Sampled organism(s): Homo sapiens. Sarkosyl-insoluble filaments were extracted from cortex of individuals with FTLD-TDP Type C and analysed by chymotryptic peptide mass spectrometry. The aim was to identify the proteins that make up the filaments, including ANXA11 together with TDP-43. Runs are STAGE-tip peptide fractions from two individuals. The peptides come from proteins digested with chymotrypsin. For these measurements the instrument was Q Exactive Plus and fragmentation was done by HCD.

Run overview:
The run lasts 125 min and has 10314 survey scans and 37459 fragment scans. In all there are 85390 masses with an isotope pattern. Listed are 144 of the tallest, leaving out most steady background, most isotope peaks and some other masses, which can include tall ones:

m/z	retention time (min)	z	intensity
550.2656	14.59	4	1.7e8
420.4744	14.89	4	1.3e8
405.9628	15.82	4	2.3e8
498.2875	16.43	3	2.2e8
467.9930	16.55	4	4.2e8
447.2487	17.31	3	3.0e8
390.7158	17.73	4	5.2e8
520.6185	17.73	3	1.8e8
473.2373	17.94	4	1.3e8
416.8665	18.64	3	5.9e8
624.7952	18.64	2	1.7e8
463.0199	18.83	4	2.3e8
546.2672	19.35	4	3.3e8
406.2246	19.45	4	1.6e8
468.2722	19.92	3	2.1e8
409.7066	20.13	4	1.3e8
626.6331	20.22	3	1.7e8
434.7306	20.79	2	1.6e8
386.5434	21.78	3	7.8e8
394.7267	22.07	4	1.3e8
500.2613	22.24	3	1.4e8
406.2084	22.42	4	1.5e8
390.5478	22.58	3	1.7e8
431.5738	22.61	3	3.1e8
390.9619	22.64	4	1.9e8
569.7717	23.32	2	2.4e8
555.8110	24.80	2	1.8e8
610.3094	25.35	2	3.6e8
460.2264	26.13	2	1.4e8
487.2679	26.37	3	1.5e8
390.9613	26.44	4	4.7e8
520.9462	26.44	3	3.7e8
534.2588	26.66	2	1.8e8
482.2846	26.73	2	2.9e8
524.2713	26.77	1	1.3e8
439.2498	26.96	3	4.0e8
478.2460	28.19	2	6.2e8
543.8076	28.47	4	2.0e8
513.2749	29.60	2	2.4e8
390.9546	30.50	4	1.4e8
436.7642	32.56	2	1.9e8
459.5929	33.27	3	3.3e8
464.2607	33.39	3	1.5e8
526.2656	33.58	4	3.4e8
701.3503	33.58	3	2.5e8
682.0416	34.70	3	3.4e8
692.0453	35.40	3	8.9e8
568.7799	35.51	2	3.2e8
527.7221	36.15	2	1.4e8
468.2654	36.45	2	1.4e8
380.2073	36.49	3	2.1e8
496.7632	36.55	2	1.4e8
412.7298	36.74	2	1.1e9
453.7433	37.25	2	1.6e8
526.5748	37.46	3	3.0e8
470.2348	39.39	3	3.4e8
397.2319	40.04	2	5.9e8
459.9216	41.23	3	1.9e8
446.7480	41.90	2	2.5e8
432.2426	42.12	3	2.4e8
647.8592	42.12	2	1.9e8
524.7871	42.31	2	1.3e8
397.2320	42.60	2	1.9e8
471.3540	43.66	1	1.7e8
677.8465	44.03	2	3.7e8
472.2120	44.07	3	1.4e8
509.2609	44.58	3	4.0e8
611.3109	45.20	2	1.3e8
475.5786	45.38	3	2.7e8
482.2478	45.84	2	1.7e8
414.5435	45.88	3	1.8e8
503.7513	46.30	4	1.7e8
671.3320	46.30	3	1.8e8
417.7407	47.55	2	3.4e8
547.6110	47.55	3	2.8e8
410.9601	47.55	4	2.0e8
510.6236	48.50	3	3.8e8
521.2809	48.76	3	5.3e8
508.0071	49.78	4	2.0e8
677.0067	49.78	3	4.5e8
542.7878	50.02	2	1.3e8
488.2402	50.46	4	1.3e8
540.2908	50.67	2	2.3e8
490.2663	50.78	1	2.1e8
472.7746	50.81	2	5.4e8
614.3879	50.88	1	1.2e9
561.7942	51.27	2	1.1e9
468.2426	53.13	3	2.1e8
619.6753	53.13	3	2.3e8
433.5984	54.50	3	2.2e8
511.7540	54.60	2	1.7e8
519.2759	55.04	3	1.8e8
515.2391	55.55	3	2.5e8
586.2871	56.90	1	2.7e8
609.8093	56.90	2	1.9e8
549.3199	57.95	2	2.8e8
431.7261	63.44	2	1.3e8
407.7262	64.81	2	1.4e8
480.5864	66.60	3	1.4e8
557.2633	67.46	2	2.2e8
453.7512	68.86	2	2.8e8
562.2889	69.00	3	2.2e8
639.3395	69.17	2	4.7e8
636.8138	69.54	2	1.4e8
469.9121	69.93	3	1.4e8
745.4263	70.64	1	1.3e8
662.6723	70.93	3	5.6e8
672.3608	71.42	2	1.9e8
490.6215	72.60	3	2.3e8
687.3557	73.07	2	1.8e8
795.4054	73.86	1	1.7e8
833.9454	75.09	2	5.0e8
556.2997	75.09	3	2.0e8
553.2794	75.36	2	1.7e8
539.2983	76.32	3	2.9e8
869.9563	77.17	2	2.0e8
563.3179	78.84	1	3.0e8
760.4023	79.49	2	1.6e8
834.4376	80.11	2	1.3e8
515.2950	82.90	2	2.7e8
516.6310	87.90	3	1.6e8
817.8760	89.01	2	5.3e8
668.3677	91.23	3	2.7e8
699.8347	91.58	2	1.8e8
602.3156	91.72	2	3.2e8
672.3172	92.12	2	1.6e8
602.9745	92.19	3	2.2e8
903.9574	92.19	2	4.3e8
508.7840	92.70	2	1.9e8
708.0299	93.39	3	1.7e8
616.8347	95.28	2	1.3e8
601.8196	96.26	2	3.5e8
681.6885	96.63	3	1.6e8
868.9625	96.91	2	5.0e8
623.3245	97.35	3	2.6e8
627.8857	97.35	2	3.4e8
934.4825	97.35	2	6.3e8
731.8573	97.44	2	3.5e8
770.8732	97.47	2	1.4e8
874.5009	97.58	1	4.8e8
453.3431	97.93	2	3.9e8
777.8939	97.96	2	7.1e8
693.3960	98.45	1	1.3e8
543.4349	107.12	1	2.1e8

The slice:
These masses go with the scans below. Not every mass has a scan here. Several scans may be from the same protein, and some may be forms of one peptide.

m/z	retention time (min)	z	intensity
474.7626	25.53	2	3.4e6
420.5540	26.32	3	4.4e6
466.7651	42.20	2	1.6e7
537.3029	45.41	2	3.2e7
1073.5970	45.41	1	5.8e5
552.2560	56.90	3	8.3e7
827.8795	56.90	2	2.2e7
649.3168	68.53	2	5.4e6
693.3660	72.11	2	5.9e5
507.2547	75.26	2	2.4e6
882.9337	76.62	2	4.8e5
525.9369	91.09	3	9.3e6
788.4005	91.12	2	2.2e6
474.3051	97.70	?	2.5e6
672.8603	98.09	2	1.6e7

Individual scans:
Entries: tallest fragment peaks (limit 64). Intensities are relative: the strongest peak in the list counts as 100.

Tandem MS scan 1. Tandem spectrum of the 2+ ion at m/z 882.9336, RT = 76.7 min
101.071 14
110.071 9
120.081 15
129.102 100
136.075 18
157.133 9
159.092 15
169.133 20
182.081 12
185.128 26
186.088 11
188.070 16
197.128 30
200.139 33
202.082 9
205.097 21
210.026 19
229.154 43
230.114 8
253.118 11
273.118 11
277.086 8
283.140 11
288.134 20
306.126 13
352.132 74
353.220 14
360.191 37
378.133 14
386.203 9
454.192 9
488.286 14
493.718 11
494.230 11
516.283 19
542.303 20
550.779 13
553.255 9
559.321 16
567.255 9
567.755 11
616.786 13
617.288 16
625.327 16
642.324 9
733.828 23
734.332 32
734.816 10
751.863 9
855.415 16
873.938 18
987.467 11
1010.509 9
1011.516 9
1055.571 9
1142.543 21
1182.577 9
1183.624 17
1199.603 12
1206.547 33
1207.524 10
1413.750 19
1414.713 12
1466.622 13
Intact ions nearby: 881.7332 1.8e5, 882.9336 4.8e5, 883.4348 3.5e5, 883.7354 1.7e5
Marked peaks: 205.10 = y1+ +W; 352.13 = y2+ +M(ox); 1206.55 = y10+; 200.14 = b2+ +AK; 559.32 = b5+ +PVY; 1055.57 = b10+; 1183.62 = b11+ +Q; 1413.75 = b13+ +TE; 288.13 = y2-CH4SO+; 1142.54 = y10-CH4SO+; 542.30 = b5-NH3+; 873.94 = p-H2O++; 283.14 = int. PGQ; 360.19 = int. PVY; 378.13 = int. TEM(ox); 488.29 = int. KPVY; 625.33 = int. PGQTLQ; 642.32 = int. PVYPGQ; 101.07 = immonium Q; 136.08 = immonium Y; 159.09 = immonium W
Hits: {"AKPVYPGQTLQTEM(ox)W": "good, 90%"}

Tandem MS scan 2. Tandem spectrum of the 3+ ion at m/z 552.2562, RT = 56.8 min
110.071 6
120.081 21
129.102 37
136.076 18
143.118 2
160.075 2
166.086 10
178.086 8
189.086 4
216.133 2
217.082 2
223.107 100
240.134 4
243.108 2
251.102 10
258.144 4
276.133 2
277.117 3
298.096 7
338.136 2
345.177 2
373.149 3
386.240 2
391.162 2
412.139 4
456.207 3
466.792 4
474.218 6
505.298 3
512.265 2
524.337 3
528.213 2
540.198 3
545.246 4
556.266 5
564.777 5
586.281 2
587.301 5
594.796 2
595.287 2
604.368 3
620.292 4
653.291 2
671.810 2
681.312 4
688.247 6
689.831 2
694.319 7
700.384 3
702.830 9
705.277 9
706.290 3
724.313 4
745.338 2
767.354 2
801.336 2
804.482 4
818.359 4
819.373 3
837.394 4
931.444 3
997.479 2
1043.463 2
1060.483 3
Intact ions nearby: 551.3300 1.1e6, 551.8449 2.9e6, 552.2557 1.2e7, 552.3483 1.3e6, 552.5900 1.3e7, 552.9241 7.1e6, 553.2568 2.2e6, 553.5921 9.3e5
Marked peaks: 166.09 = y1+ +F; 545.25 = y4+ +HNQ; 705.28 = y5+ +C(cam); 818.36 = y6+ +I; 931.44 = y7+ +L; 1060.48 = y8+ +E; 594.80 = y9++ +K; 702.83 = y11++ +SE; 251.10 = b2+ +SY; 338.14 = b3+ +S; 724.31 = b6+ +EKE; 837.39 = b7+ +L; 681.31 = b11++; 745.34 = b12++ +Q; 276.13 = y2-H2O+; 277.12 = y2-NH3+; 391.16 = y3-NH3+; 688.25 = y5-NH3+; 801.34 = y6-NH3+; 1043.46 = y8-NH3+; 586.28 = y9-NH3++; 694.32 = y11-NH3++; 223.11 = a2+; 189.09 = int. SE-CO; 217.08 = int. SE; 240.13 = int. EK-H2O; 243.11 = int. NQ; 258.14 = int. EK; 298.10 = int. C(cam)H; 345.18 = int. SEK; 412.14 = int. C(cam)HN; 474.22 = int. SEKE; 540.20 = int. C(cam)HNQ; 110.07 = immonium H; 120.08 = immonium F; 136.08 = immonium Y
Hits: {"SYSEKELIC(cam)HNQF": "firm, 99%"}
Looks chimeric with: GLKSLVSKGTL/2 at m/z 551.85, with 386.24 = b4+; 505.30 = y5+; 604.37 = y6+; 804.48 = y8+

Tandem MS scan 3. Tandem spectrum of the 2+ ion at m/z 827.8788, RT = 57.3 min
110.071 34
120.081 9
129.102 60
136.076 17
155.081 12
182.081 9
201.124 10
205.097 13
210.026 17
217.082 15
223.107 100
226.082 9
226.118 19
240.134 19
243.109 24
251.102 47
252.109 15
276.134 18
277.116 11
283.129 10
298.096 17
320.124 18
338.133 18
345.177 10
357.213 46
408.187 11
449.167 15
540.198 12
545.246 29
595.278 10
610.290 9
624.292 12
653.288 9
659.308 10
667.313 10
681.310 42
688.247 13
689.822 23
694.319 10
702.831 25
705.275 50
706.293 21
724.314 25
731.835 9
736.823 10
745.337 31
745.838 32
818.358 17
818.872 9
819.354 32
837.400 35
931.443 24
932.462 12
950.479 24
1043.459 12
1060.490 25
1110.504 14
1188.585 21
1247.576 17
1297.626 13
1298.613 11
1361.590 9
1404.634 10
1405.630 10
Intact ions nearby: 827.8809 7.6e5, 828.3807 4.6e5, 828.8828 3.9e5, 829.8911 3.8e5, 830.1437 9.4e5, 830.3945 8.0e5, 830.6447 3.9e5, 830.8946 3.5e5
Same neutral mass as scan 2, in a different charge state and at about the same time. The peaks in common include that scan's b11++, b12++, y4+, y5+, y6+, y7+, y8+ and y11++.
Marked peaks: 408.19 = y3+ +NQF; 545.25 = y4+ +H; 705.28 = y5+ +C(cam); 818.36 = y6+ +I; 931.44 = y7+ +L; 1060.49 = y8+ +E; 1188.59 = y9+ +K; 659.31 = y10++ +E; 1404.63 = y11+ +S; 702.83 = y11++; 251.10 = b2+ +SY; 338.13 = b3+ +S; 595.28 = b5+ +EK; 724.31 = b6+ +E; 837.40 = b7+ +L; 950.48 = b8+ +I; 1110.50 = b9+ +C(cam); 1247.58 = b10+ +H; 624.29 = b10++; 681.31 = b11++ +N; 745.34 = b12++ +Q; 276.13 = y2-H2O+; 277.12 = y2-NH3+; 688.25 = y5-NH3+; 1043.46 = y8-NH3+; 694.32 = y11-NH3++; 320.12 = b3-H2O+; 449.17 = b4-H2O+; 706.29 = b6-H2O+; 932.46 = b8-H2O+; 736.82 = b12-NH3++; 223.11 = a2+; 818.87 = p-H2O++; 819.35 = p-NH3++; 217.08 = int. SE; 243.11 = int. NQ; 252.11 = int. HN; 298.10 = int. C(cam)H; 345.18 = int. SEK; 540.20 = int. C(cam)HNQ; 110.07 = immonium H; 120.08 = immonium F; 136.08 = immonium Y; 745.84 = b12++ M+1; 1405.63 = y11+ M+1
Hits: {"SYSEKELIC(cam)HNQF": "firm, 99%"}

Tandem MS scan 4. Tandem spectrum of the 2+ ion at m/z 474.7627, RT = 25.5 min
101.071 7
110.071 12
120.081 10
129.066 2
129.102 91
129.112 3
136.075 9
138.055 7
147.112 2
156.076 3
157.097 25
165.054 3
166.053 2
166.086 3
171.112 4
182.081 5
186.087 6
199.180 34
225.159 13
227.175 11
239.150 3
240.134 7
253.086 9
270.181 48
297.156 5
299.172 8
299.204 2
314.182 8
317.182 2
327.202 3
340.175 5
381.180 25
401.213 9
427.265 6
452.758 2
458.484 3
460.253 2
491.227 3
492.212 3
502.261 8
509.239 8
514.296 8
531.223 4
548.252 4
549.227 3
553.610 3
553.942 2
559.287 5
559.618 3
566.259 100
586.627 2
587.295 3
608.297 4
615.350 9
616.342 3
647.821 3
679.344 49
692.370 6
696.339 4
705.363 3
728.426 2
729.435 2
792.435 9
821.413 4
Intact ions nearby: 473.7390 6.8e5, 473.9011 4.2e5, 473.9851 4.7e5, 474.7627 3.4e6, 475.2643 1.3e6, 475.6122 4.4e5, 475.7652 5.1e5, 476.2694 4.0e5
Marked peaks: 166.05 = y1+ +M(ox); 253.09 = y2+ +S; 381.18 = y3+ +K; 509.24 = y4+ +Q; 566.26 = y5+ +G; 679.34 = y6+ +I; 340.18 = y6++; 157.10 = b2+ +GV; 270.18 = b3+ +I; 317.18 = y3-CH4SO+; 491.23 = y4-H2O+; 492.21 = y4-NH3+; 502.26 = y5-CH4SO+; 548.25 = y5-H2O+; 549.23 = y5-NH3+; 615.35 = y6-CH4SO+; 728.43 = y7-CH4SO+; 129.10 = a2+; 171.11 = int. IG; 186.09 = int. GQ; 199.18 = int. II-CO; 227.18 = int. II; 299.17 = int. IGQ; 314.18 = int. GQK; 401.21 = int. GQKS; 427.27 = int. IGQK; 101.07 = immonium Q
Hits: {"GVIIGQKSM(ox)": "firm, 99%"}

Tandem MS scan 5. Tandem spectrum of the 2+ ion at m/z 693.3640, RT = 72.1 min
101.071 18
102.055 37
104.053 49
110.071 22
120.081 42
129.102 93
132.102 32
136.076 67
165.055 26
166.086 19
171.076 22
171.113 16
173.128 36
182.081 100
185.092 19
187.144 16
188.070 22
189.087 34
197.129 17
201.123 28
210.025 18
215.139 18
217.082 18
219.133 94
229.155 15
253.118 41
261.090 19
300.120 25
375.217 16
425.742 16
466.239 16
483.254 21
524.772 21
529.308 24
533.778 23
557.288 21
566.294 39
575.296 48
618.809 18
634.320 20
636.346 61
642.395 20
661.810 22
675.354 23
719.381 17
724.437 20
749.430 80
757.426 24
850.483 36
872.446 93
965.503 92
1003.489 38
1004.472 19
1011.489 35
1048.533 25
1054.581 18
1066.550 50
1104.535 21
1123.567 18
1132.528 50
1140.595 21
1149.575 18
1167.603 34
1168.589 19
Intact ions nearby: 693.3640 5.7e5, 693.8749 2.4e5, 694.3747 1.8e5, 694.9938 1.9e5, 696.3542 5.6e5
Marked peaks: 132.10 = y1+ +L; 219.13 = y2+ +S; 466.24 = b4+; 636.35 = b6+ +AV; 749.43 = b7+ +L; 375.22 = b7++; 850.48 = b8+ +T; 425.74 = b8++; 965.50 = b9+ +D; 483.25 = b9++; 1066.55 = b10+ +T; 533.78 = b10++; 1167.60 = b11+ +T; 201.12 = y2-H2O+; 1048.53 = b10-H2O+; 524.77 = b10-H2O++; 575.30 = b11-H2O++; 618.81 = b12-H2O++
Hits: {"RPPDAVLTDTTSL": "firm, 99%"}

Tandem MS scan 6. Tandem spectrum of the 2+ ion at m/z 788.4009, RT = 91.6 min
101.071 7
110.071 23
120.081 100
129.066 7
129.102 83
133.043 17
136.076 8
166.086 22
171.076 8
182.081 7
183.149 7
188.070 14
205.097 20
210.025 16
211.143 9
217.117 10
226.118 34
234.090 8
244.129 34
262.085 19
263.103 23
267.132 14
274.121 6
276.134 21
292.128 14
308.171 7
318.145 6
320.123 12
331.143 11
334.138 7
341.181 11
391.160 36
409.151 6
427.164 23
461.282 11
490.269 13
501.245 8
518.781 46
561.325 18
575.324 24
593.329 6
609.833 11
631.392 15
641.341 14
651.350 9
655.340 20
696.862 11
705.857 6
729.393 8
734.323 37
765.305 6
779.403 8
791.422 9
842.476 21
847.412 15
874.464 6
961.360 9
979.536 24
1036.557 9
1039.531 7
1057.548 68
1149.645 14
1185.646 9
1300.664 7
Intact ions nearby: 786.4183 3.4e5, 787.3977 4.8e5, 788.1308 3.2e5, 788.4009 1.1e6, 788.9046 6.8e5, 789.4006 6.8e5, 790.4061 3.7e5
Marked peaks: 166.09 = y1+ +F; 267.13 = y2+ +T; 427.16 = y3+ +C(cam); 734.32 = y6+ +HGL; 847.41 = y7+ +L; 1057.55 = y9+ +PI; 1185.65 = y10+ +K; 593.33 = y10++; 1300.66 = y11+ +D; 129.07 = b2+ +AG; 276.13 = b3+ +F; 391.16 = b4+ +D; 729.39 = b7+ +KPI; 842.48 = b8+ +L; 979.54 = b9+ +H; 490.27 = b9++; 1036.56 = b10+ +G; 518.78 = b10++; 1149.65 = b11+ +L; 575.32 = b11++; 655.34 = b12++ +C(cam); 705.86 = b13++ +T; 409.15 = y3-H2O+; 1039.53 = y9-H2O+; 501.25 = b5-H2O+; 696.86 = b13-H2O++; 101.07 = a2+; 779.40 = p-H2O++; 183.15 = int. PI-CO; 205.10 = int. GF; 211.14 = int. PI; 234.09 = int. C(cam)T-CO; 244.13 = int. DK; 262.09 = int. C(cam)T; 263.10 = int. FD; 274.12 = int. LC(cam); 308.17 = int. LHG; 320.12 = int. GFD; 331.14 = int. GLC(cam); 341.18 = int. DKP; 631.39 = int. PILHGL; 110.07 = immonium H; 120.08 = immonium F; 133.04 = immonium C(cam)
Hits: {"AGFDKPILHGLC(cam)TF": "firm, 99%"}

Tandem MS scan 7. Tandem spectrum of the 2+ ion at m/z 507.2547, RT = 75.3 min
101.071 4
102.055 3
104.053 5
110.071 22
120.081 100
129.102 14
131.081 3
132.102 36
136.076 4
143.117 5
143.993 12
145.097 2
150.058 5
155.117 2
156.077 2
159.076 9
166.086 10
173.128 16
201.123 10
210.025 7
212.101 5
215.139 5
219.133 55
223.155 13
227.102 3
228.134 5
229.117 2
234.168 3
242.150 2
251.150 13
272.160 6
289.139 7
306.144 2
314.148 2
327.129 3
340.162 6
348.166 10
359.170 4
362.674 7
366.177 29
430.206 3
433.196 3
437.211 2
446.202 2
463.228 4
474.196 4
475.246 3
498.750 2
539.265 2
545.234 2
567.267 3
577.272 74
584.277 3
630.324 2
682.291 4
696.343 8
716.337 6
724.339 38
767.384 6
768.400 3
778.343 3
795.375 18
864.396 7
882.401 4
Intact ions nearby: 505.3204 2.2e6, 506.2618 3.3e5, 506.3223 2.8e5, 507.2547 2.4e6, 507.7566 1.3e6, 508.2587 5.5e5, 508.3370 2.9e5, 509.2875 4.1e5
Marked peaks: 132.10 = y1+ +L; 219.13 = y2+ +S; 251.15 = b2+ +HI; 366.18 = b3+ +D; 463.23 = b4+ +P; 577.27 = b5+ +N; 289.14 = b5++; 724.34 = b6+ +F; 362.67 = b6++; 795.38 = b7+ +A; 882.40 = b8+ +S; 201.12 = y2-H2O+; 272.16 = y3-H2O+; 630.32 = y6-H2O+; 348.17 = b3-H2O+; 778.34 = b7-NH3+; 864.40 = b8-H2O+; 433.20 = b8-NH3++; 223.16 = a2+; 696.34 = a6+; 767.38 = a7+; 131.08 = int. AS-CO; 159.08 = int. AS; 212.10 = int. PN; 229.12 = int. ID; 306.14 = int. FAS; 327.13 = int. DPN; 359.17 = int. PNF; 430.21 = int. PNFA; 474.20 = int. DPNF; 110.07 = immonium H; 120.08 = immonium F
Hits: {"HIDPNFASL": "firm, 99%"}

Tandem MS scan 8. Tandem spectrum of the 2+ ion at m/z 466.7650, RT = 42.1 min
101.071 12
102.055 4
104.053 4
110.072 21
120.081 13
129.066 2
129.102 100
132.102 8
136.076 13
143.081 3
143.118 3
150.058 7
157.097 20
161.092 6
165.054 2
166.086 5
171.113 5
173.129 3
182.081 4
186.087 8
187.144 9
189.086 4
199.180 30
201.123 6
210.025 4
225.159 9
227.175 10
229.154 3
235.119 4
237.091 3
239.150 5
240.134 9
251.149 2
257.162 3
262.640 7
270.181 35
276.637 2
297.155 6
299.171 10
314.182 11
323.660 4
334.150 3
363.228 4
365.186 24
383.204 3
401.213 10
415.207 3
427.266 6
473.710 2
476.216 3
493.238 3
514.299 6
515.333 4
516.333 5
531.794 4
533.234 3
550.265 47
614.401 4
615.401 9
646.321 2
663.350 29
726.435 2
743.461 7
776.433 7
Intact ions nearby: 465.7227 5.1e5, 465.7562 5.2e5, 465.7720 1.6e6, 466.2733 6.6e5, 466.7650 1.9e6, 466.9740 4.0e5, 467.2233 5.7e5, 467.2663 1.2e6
Against scan 4, this peptide measures about 16.00 Da lighter. Recurring here: that scan's b2+ and b3+. Moved by the same mass: scan 4's y1+ to 150.06, y2+ to 237.09, y3+ to 365.19, y5+ to 550.27, y6+ to 663.35.
Marked peaks: 150.06 = y1+ +M; 237.09 = y2+ +S; 365.19 = y3+ +K; 550.27 = y5+ +GQ; 663.35 = y6+ +I; 776.43 = y7+ +I; 157.10 = b2+ +GV; 270.18 = b3+ +I; 476.22 = y4-NH3+; 533.23 = y5-NH3+; 646.32 = y6-NH3+; 129.10 = a2+; 143.12 = int. IG-CO; 171.11 = int. IG; 186.09 = int. GQ; 199.18 = int. II-CO; 227.18 = int. II; 257.16 = int. QK; 299.17 = int. IGQ; 314.18 = int. GQK; 401.21 = int. GQKS; 427.27 = int. IGQK; 101.07 = immonium Q; 104.05 = immonium M
Hits: {"GVIIGQKSM": "firm, 99%"}

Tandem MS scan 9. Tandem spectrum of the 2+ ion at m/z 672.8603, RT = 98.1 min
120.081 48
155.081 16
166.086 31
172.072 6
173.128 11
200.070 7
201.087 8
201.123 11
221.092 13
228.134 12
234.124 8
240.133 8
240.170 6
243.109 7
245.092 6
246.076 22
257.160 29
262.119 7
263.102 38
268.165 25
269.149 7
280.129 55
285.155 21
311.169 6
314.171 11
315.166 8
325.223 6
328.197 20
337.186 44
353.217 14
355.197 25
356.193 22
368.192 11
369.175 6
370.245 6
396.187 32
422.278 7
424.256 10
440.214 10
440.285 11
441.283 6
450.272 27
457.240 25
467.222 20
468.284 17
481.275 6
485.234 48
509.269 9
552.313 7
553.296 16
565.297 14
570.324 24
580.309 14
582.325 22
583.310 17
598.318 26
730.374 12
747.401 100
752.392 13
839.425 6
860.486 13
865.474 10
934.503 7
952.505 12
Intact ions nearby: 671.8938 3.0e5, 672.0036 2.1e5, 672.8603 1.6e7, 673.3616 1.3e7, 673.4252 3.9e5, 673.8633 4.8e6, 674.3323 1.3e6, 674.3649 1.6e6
Marked peaks: 166.09 = y1+ +F; 280.13 = y2+ +N; 747.40 = y7+; 860.49 = y8+ +I; 172.07 = b3+ +GGG; 285.16 = b4+ +L; 356.19 = b5+ +A; 485.23 = b6+ +E; 598.32 = b7+ +I; 752.39 = b9+ +PG; 865.47 = b10+ +L; 952.51 = b11+ +S; 262.12 = y2-H2O+; 263.10 = y2-NH3+; 730.37 = y7-NH3+; 467.22 = b6-H2O+; 580.31 = b7-H2O+; 934.50 = b11-H2O+; 257.16 = a4+; 328.20 = a5+; 457.24 = a6+; 570.32 = a7+; 155.08 = int. PG; 173.13 = int. LS-CO; 201.09 = int. AE; 201.12 = int. LS; 228.13 = int. IN; 268.17 = int. IPG; 314.17 = int. LAE; 315.17 = int. SIN; 355.20 = int. PGLS; 468.28 = int. PGLSI; 582.33 = int. PGLSIN; 120.08 = immonium F
Hits: {"GGGLAEIPGLSINF": "firm, 99%"}

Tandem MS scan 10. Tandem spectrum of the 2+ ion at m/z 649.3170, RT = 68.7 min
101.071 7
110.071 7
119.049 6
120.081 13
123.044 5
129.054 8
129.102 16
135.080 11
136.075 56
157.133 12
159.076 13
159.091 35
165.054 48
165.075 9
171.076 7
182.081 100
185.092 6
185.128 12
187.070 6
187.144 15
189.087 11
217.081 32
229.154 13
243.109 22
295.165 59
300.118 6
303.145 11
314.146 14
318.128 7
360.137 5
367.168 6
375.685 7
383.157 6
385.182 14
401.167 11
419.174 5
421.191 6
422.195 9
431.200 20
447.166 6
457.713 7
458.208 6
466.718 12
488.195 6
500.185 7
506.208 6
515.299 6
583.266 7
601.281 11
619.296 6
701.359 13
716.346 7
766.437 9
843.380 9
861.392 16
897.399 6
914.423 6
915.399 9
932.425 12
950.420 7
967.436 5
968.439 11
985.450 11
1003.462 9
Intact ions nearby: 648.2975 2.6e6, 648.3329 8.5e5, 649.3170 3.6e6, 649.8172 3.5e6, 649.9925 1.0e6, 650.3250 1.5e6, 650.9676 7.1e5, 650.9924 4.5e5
Marked peaks: 182.08 = y1+ +Y; 295.17 = y2+ +L; 217.08 = b2+ +TD; 318.13 = b3+ +T; 419.17 = b4+ +T; 506.21 = b5+ +S; 619.30 = b6+ +L; 861.39 = b8+ +NQ; 932.43 = b9+ +A; 1003.46 = b10+ +A; 300.12 = b3-H2O+; 401.17 = b4-H2O+; 488.20 = b5-H2O+; 601.28 = b6-H2O+; 843.38 = b8-H2O+; 914.42 = b9-H2O+; 915.40 = b9-NH3+; 985.45 = b10-H2O+; 189.09 = a2+; 157.13 = int. AL-CO; 185.13 = int. AL; 243.11 = int. NQ; 314.15 = int. NQA; 385.18 = int. NQAA; 101.07 = immonium Q; 136.08 = immonium Y
Hits: {"TDTTSLNQAALY": "firm, 99%"}

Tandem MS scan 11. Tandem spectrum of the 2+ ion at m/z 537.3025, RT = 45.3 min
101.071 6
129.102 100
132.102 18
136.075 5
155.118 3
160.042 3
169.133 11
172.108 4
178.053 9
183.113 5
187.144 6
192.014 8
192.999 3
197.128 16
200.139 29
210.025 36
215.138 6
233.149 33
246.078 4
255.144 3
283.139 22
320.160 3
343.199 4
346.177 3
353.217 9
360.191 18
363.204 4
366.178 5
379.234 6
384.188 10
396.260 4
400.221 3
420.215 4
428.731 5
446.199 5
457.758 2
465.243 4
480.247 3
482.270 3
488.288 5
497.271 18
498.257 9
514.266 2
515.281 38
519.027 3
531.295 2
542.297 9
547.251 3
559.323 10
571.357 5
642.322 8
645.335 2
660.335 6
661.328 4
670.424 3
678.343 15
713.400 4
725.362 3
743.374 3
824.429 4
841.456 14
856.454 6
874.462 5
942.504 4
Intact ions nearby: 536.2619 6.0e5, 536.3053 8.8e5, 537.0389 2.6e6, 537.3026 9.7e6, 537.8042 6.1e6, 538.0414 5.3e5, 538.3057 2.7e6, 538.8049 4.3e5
Relative to scan 1, this peptide measures about 691.26 Da lighter. The peaks in common include scan 1's b2+ and b5+. Moved by the same mass: scan 1's y10+ to 515.28 (y5+ here).
Marked peaks: 132.10 = y1+ +L; 233.15 = y2+ +T; 515.28 = y5+ +PGQ; 678.34 = y6+ +Y; 874.46 = y8+ +PV; 200.14 = b2+ +AK; 396.26 = b4+ +PV; 559.32 = b5+ +Y; 713.40 = b7+ +PG; 841.46 = b8+ +Q; 942.50 = b9+ +T; 215.14 = y2-H2O+; 343.20 = y3-H2O+; 400.22 = y4-H2O+; 497.27 = y5-H2O+; 498.26 = y5-NH3+; 660.34 = y6-H2O+; 856.45 = y8-H2O+; 183.11 = b2-NH3+; 379.23 = b4-NH3+; 542.30 = b5-NH3+; 824.43 = b8-NH3+; 169.13 = int. PV-CO; 197.13 = int. PV; 283.14 = int. PGQ; 360.19 = int. PVY; 384.19 = int. PGQT; 446.20 = int. YPGQ; 488.29 = int. KPVY; 514.27 = int. PVYPG; 642.32 = int. PVYPGQ; 101.07 = immonium Q; 136.08 = immonium Y
Hits: {"AKPVYPGQTL": "firm, 98%"}

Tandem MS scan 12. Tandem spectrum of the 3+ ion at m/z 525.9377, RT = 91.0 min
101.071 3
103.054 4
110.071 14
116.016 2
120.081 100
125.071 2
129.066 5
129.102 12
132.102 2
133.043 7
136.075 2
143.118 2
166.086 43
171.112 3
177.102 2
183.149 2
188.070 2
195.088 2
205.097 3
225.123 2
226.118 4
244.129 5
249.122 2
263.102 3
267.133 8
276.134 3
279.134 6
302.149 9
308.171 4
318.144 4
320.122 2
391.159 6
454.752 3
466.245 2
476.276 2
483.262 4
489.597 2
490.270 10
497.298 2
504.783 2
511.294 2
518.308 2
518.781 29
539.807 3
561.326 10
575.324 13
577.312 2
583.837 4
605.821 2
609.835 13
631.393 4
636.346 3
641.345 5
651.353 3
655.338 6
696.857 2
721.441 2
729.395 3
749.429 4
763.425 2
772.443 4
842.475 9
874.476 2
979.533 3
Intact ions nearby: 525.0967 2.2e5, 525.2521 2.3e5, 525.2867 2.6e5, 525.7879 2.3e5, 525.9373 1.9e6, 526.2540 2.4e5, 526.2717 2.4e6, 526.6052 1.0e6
Same neutral mass as scan 6, at another charge. Recurring here: scan 6's b8+, b9+, b9++, b10++, b11++, b12++, y1+ and y2+.
Marked peaks: 166.09 = y1+ +F; 267.13 = y2+ +T; 129.07 = b2+ +AG; 276.13 = b3+ +F; 391.16 = b4+ +D; 729.40 = b7+ +KPI; 842.48 = b8+ +L; 979.53 = b9+ +H; 490.27 = b9++; 518.78 = b10++ +G; 575.32 = b11++ +L; 655.34 = b12++ +C(cam); 249.12 = y2-H2O+; 696.86 = b13-H2O++; 101.07 = a2+; 143.12 = int. GL-CO; 171.11 = int. GL; 177.10 = int. GF-CO; 195.09 = int. HG; 205.10 = int. GF; 244.13 = int. DK; 263.10 = int. FD; 308.17 = int. LHG; 320.12 = int. GFD; 518.31 = int. PILHG; 631.39 = int. PILHGL; 110.07 = immonium H; 120.08 = immonium F; 133.04 = immonium C(cam)
Hits: {"AGFDKPILHGLC(cam)TF": "firm, 99%"}

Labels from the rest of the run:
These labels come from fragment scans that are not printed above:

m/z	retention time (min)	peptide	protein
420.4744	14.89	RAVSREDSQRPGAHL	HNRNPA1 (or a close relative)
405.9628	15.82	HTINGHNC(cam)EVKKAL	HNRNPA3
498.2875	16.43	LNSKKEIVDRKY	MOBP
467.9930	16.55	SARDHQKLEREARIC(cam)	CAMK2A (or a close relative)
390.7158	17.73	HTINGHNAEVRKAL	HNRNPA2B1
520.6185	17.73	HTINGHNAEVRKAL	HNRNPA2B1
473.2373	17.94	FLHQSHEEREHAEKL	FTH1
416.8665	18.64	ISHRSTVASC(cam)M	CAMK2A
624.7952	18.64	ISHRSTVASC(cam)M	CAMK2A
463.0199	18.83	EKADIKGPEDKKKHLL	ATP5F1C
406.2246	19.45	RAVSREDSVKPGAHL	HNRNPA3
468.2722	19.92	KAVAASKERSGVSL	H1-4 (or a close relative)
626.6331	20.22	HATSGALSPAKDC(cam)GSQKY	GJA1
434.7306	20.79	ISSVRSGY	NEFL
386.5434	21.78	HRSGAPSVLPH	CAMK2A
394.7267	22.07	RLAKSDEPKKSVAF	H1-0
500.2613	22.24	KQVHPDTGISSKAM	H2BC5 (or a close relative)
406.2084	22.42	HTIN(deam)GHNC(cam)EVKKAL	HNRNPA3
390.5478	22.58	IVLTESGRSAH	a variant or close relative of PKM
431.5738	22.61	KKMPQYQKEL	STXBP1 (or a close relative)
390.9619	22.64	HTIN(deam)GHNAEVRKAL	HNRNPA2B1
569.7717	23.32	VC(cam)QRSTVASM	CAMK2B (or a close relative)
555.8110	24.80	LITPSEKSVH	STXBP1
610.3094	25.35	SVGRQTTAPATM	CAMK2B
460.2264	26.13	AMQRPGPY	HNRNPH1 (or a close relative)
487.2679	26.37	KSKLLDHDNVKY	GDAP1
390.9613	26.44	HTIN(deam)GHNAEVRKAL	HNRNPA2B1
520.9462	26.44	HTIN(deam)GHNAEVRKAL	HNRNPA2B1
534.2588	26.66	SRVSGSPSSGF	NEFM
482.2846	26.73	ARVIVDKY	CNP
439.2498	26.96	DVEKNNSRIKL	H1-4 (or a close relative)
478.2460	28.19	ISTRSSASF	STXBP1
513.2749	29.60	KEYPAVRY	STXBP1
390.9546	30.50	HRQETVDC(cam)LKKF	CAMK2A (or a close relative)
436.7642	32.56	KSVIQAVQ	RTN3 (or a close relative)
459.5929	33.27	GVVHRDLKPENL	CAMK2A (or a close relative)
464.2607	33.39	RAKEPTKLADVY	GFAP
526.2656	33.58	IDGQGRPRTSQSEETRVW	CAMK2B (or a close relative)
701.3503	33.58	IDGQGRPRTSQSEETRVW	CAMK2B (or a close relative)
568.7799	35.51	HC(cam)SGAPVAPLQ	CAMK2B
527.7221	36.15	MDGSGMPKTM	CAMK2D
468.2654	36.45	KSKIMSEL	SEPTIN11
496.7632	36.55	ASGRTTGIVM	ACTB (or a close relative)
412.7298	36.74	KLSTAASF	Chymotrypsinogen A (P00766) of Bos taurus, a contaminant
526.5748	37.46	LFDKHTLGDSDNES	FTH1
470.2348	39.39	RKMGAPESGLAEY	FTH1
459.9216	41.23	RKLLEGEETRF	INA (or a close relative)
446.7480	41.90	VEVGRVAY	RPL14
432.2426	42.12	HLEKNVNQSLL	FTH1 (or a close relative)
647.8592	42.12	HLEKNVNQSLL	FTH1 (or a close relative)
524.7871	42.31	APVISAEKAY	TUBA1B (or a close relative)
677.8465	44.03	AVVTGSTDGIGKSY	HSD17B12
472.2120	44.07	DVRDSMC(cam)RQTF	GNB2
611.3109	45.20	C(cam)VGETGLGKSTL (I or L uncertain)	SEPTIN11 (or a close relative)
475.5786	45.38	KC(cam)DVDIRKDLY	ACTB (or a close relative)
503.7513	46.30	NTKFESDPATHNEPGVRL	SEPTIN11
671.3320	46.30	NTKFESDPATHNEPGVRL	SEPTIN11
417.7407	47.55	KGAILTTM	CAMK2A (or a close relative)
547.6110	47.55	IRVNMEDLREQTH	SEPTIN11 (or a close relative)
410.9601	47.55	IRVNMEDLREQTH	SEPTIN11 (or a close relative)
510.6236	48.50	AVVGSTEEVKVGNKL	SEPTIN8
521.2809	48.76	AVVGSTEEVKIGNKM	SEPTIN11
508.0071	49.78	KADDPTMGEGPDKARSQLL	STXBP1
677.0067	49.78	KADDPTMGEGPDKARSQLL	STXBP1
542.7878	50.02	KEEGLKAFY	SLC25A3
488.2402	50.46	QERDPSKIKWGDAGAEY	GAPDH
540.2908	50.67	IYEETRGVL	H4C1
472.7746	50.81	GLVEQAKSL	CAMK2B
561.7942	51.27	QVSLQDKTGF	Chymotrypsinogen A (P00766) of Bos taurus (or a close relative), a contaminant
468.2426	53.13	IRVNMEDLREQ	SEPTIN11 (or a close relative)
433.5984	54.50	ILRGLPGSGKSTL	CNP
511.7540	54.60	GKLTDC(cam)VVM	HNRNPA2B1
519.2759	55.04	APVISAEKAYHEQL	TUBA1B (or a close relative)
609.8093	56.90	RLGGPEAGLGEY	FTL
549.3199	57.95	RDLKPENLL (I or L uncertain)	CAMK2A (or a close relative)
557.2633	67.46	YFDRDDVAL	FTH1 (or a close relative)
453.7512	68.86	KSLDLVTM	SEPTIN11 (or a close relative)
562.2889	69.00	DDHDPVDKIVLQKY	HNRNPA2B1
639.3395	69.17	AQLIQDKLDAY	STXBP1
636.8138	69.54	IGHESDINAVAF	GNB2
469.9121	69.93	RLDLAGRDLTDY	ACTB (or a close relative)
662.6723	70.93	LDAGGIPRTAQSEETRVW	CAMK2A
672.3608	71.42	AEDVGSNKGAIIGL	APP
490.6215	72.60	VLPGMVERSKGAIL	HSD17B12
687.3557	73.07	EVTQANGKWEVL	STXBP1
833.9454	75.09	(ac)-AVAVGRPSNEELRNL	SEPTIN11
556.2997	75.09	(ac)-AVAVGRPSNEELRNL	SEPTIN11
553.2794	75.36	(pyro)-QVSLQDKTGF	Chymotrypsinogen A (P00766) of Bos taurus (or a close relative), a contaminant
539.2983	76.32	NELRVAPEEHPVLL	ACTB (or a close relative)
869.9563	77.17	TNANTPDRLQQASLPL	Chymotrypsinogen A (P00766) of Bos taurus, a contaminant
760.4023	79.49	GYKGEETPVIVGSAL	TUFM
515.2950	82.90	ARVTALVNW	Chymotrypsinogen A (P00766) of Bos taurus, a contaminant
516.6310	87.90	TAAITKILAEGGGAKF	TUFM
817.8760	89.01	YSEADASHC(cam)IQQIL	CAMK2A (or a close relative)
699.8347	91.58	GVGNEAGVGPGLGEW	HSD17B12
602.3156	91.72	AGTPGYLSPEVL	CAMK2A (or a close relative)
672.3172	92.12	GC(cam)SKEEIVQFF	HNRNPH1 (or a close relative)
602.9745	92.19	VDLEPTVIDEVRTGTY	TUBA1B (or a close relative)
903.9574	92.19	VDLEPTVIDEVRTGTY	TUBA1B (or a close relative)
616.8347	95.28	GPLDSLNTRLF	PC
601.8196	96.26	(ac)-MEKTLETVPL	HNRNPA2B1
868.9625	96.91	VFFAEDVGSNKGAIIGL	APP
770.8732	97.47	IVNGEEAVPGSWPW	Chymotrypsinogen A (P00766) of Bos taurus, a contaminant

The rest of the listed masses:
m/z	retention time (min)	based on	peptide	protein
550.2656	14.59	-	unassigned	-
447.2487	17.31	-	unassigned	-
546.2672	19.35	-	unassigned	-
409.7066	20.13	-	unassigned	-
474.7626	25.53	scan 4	GVIIGQKSM(ox)	HSD17B4
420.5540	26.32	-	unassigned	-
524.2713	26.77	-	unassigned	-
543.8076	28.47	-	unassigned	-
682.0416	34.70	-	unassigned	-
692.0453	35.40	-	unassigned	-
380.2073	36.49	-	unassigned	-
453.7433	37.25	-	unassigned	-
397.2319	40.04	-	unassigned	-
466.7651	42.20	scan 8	GVIIGQKSM	HSD17B4
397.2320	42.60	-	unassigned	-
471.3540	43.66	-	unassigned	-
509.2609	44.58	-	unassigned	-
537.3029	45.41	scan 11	AKPVYPGQTL	HSD17B4
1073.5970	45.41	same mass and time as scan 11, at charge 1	AKPVYPGQTL	HSD17B4
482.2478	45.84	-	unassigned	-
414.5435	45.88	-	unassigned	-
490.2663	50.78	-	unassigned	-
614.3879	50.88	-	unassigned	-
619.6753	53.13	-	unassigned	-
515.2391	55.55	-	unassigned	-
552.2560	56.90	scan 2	SYSEKELIC(cam)HNQF	HSD17B4
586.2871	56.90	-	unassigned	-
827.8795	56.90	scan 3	SYSEKELIC(cam)HNQF	HSD17B4
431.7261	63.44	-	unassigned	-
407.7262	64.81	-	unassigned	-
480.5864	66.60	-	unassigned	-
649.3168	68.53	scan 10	TDTTSLNQAALY	HSD17B4
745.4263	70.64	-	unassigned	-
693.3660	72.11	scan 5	RPPDAVLTDTTSL	HSD17B4
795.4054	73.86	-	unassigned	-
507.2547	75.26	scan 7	HIDPNFASL	HSD17B4
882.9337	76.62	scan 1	AKPVYPGQTLQTEM(ox)W	HSD17B4
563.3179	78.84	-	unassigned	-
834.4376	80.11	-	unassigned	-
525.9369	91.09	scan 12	AGFDKPILHGLC(cam)TF	HSD17B4
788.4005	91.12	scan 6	AGFDKPILHGLC(cam)TF	HSD17B4
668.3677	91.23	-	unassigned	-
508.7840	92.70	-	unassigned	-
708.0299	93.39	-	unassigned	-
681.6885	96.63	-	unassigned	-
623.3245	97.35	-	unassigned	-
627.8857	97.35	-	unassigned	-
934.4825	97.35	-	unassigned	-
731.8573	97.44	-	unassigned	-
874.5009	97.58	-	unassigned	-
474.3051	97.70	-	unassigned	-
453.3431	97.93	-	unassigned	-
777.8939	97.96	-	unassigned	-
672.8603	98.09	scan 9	GGGLAEIPGLSINF	HSD17B4
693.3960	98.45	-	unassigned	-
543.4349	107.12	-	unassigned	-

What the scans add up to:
- Scans 1, 2, 3, 4, 5, 6, 7, 8, 9, 10, 11 and 12: 9 peptides of Peroxisomal multifunctional enzyme type 2 (HSD17B4, P51659). These scans cover residues 378-386, 388-401, 447-459, 487-505, 515-537 and 564-578 of its 736 residues.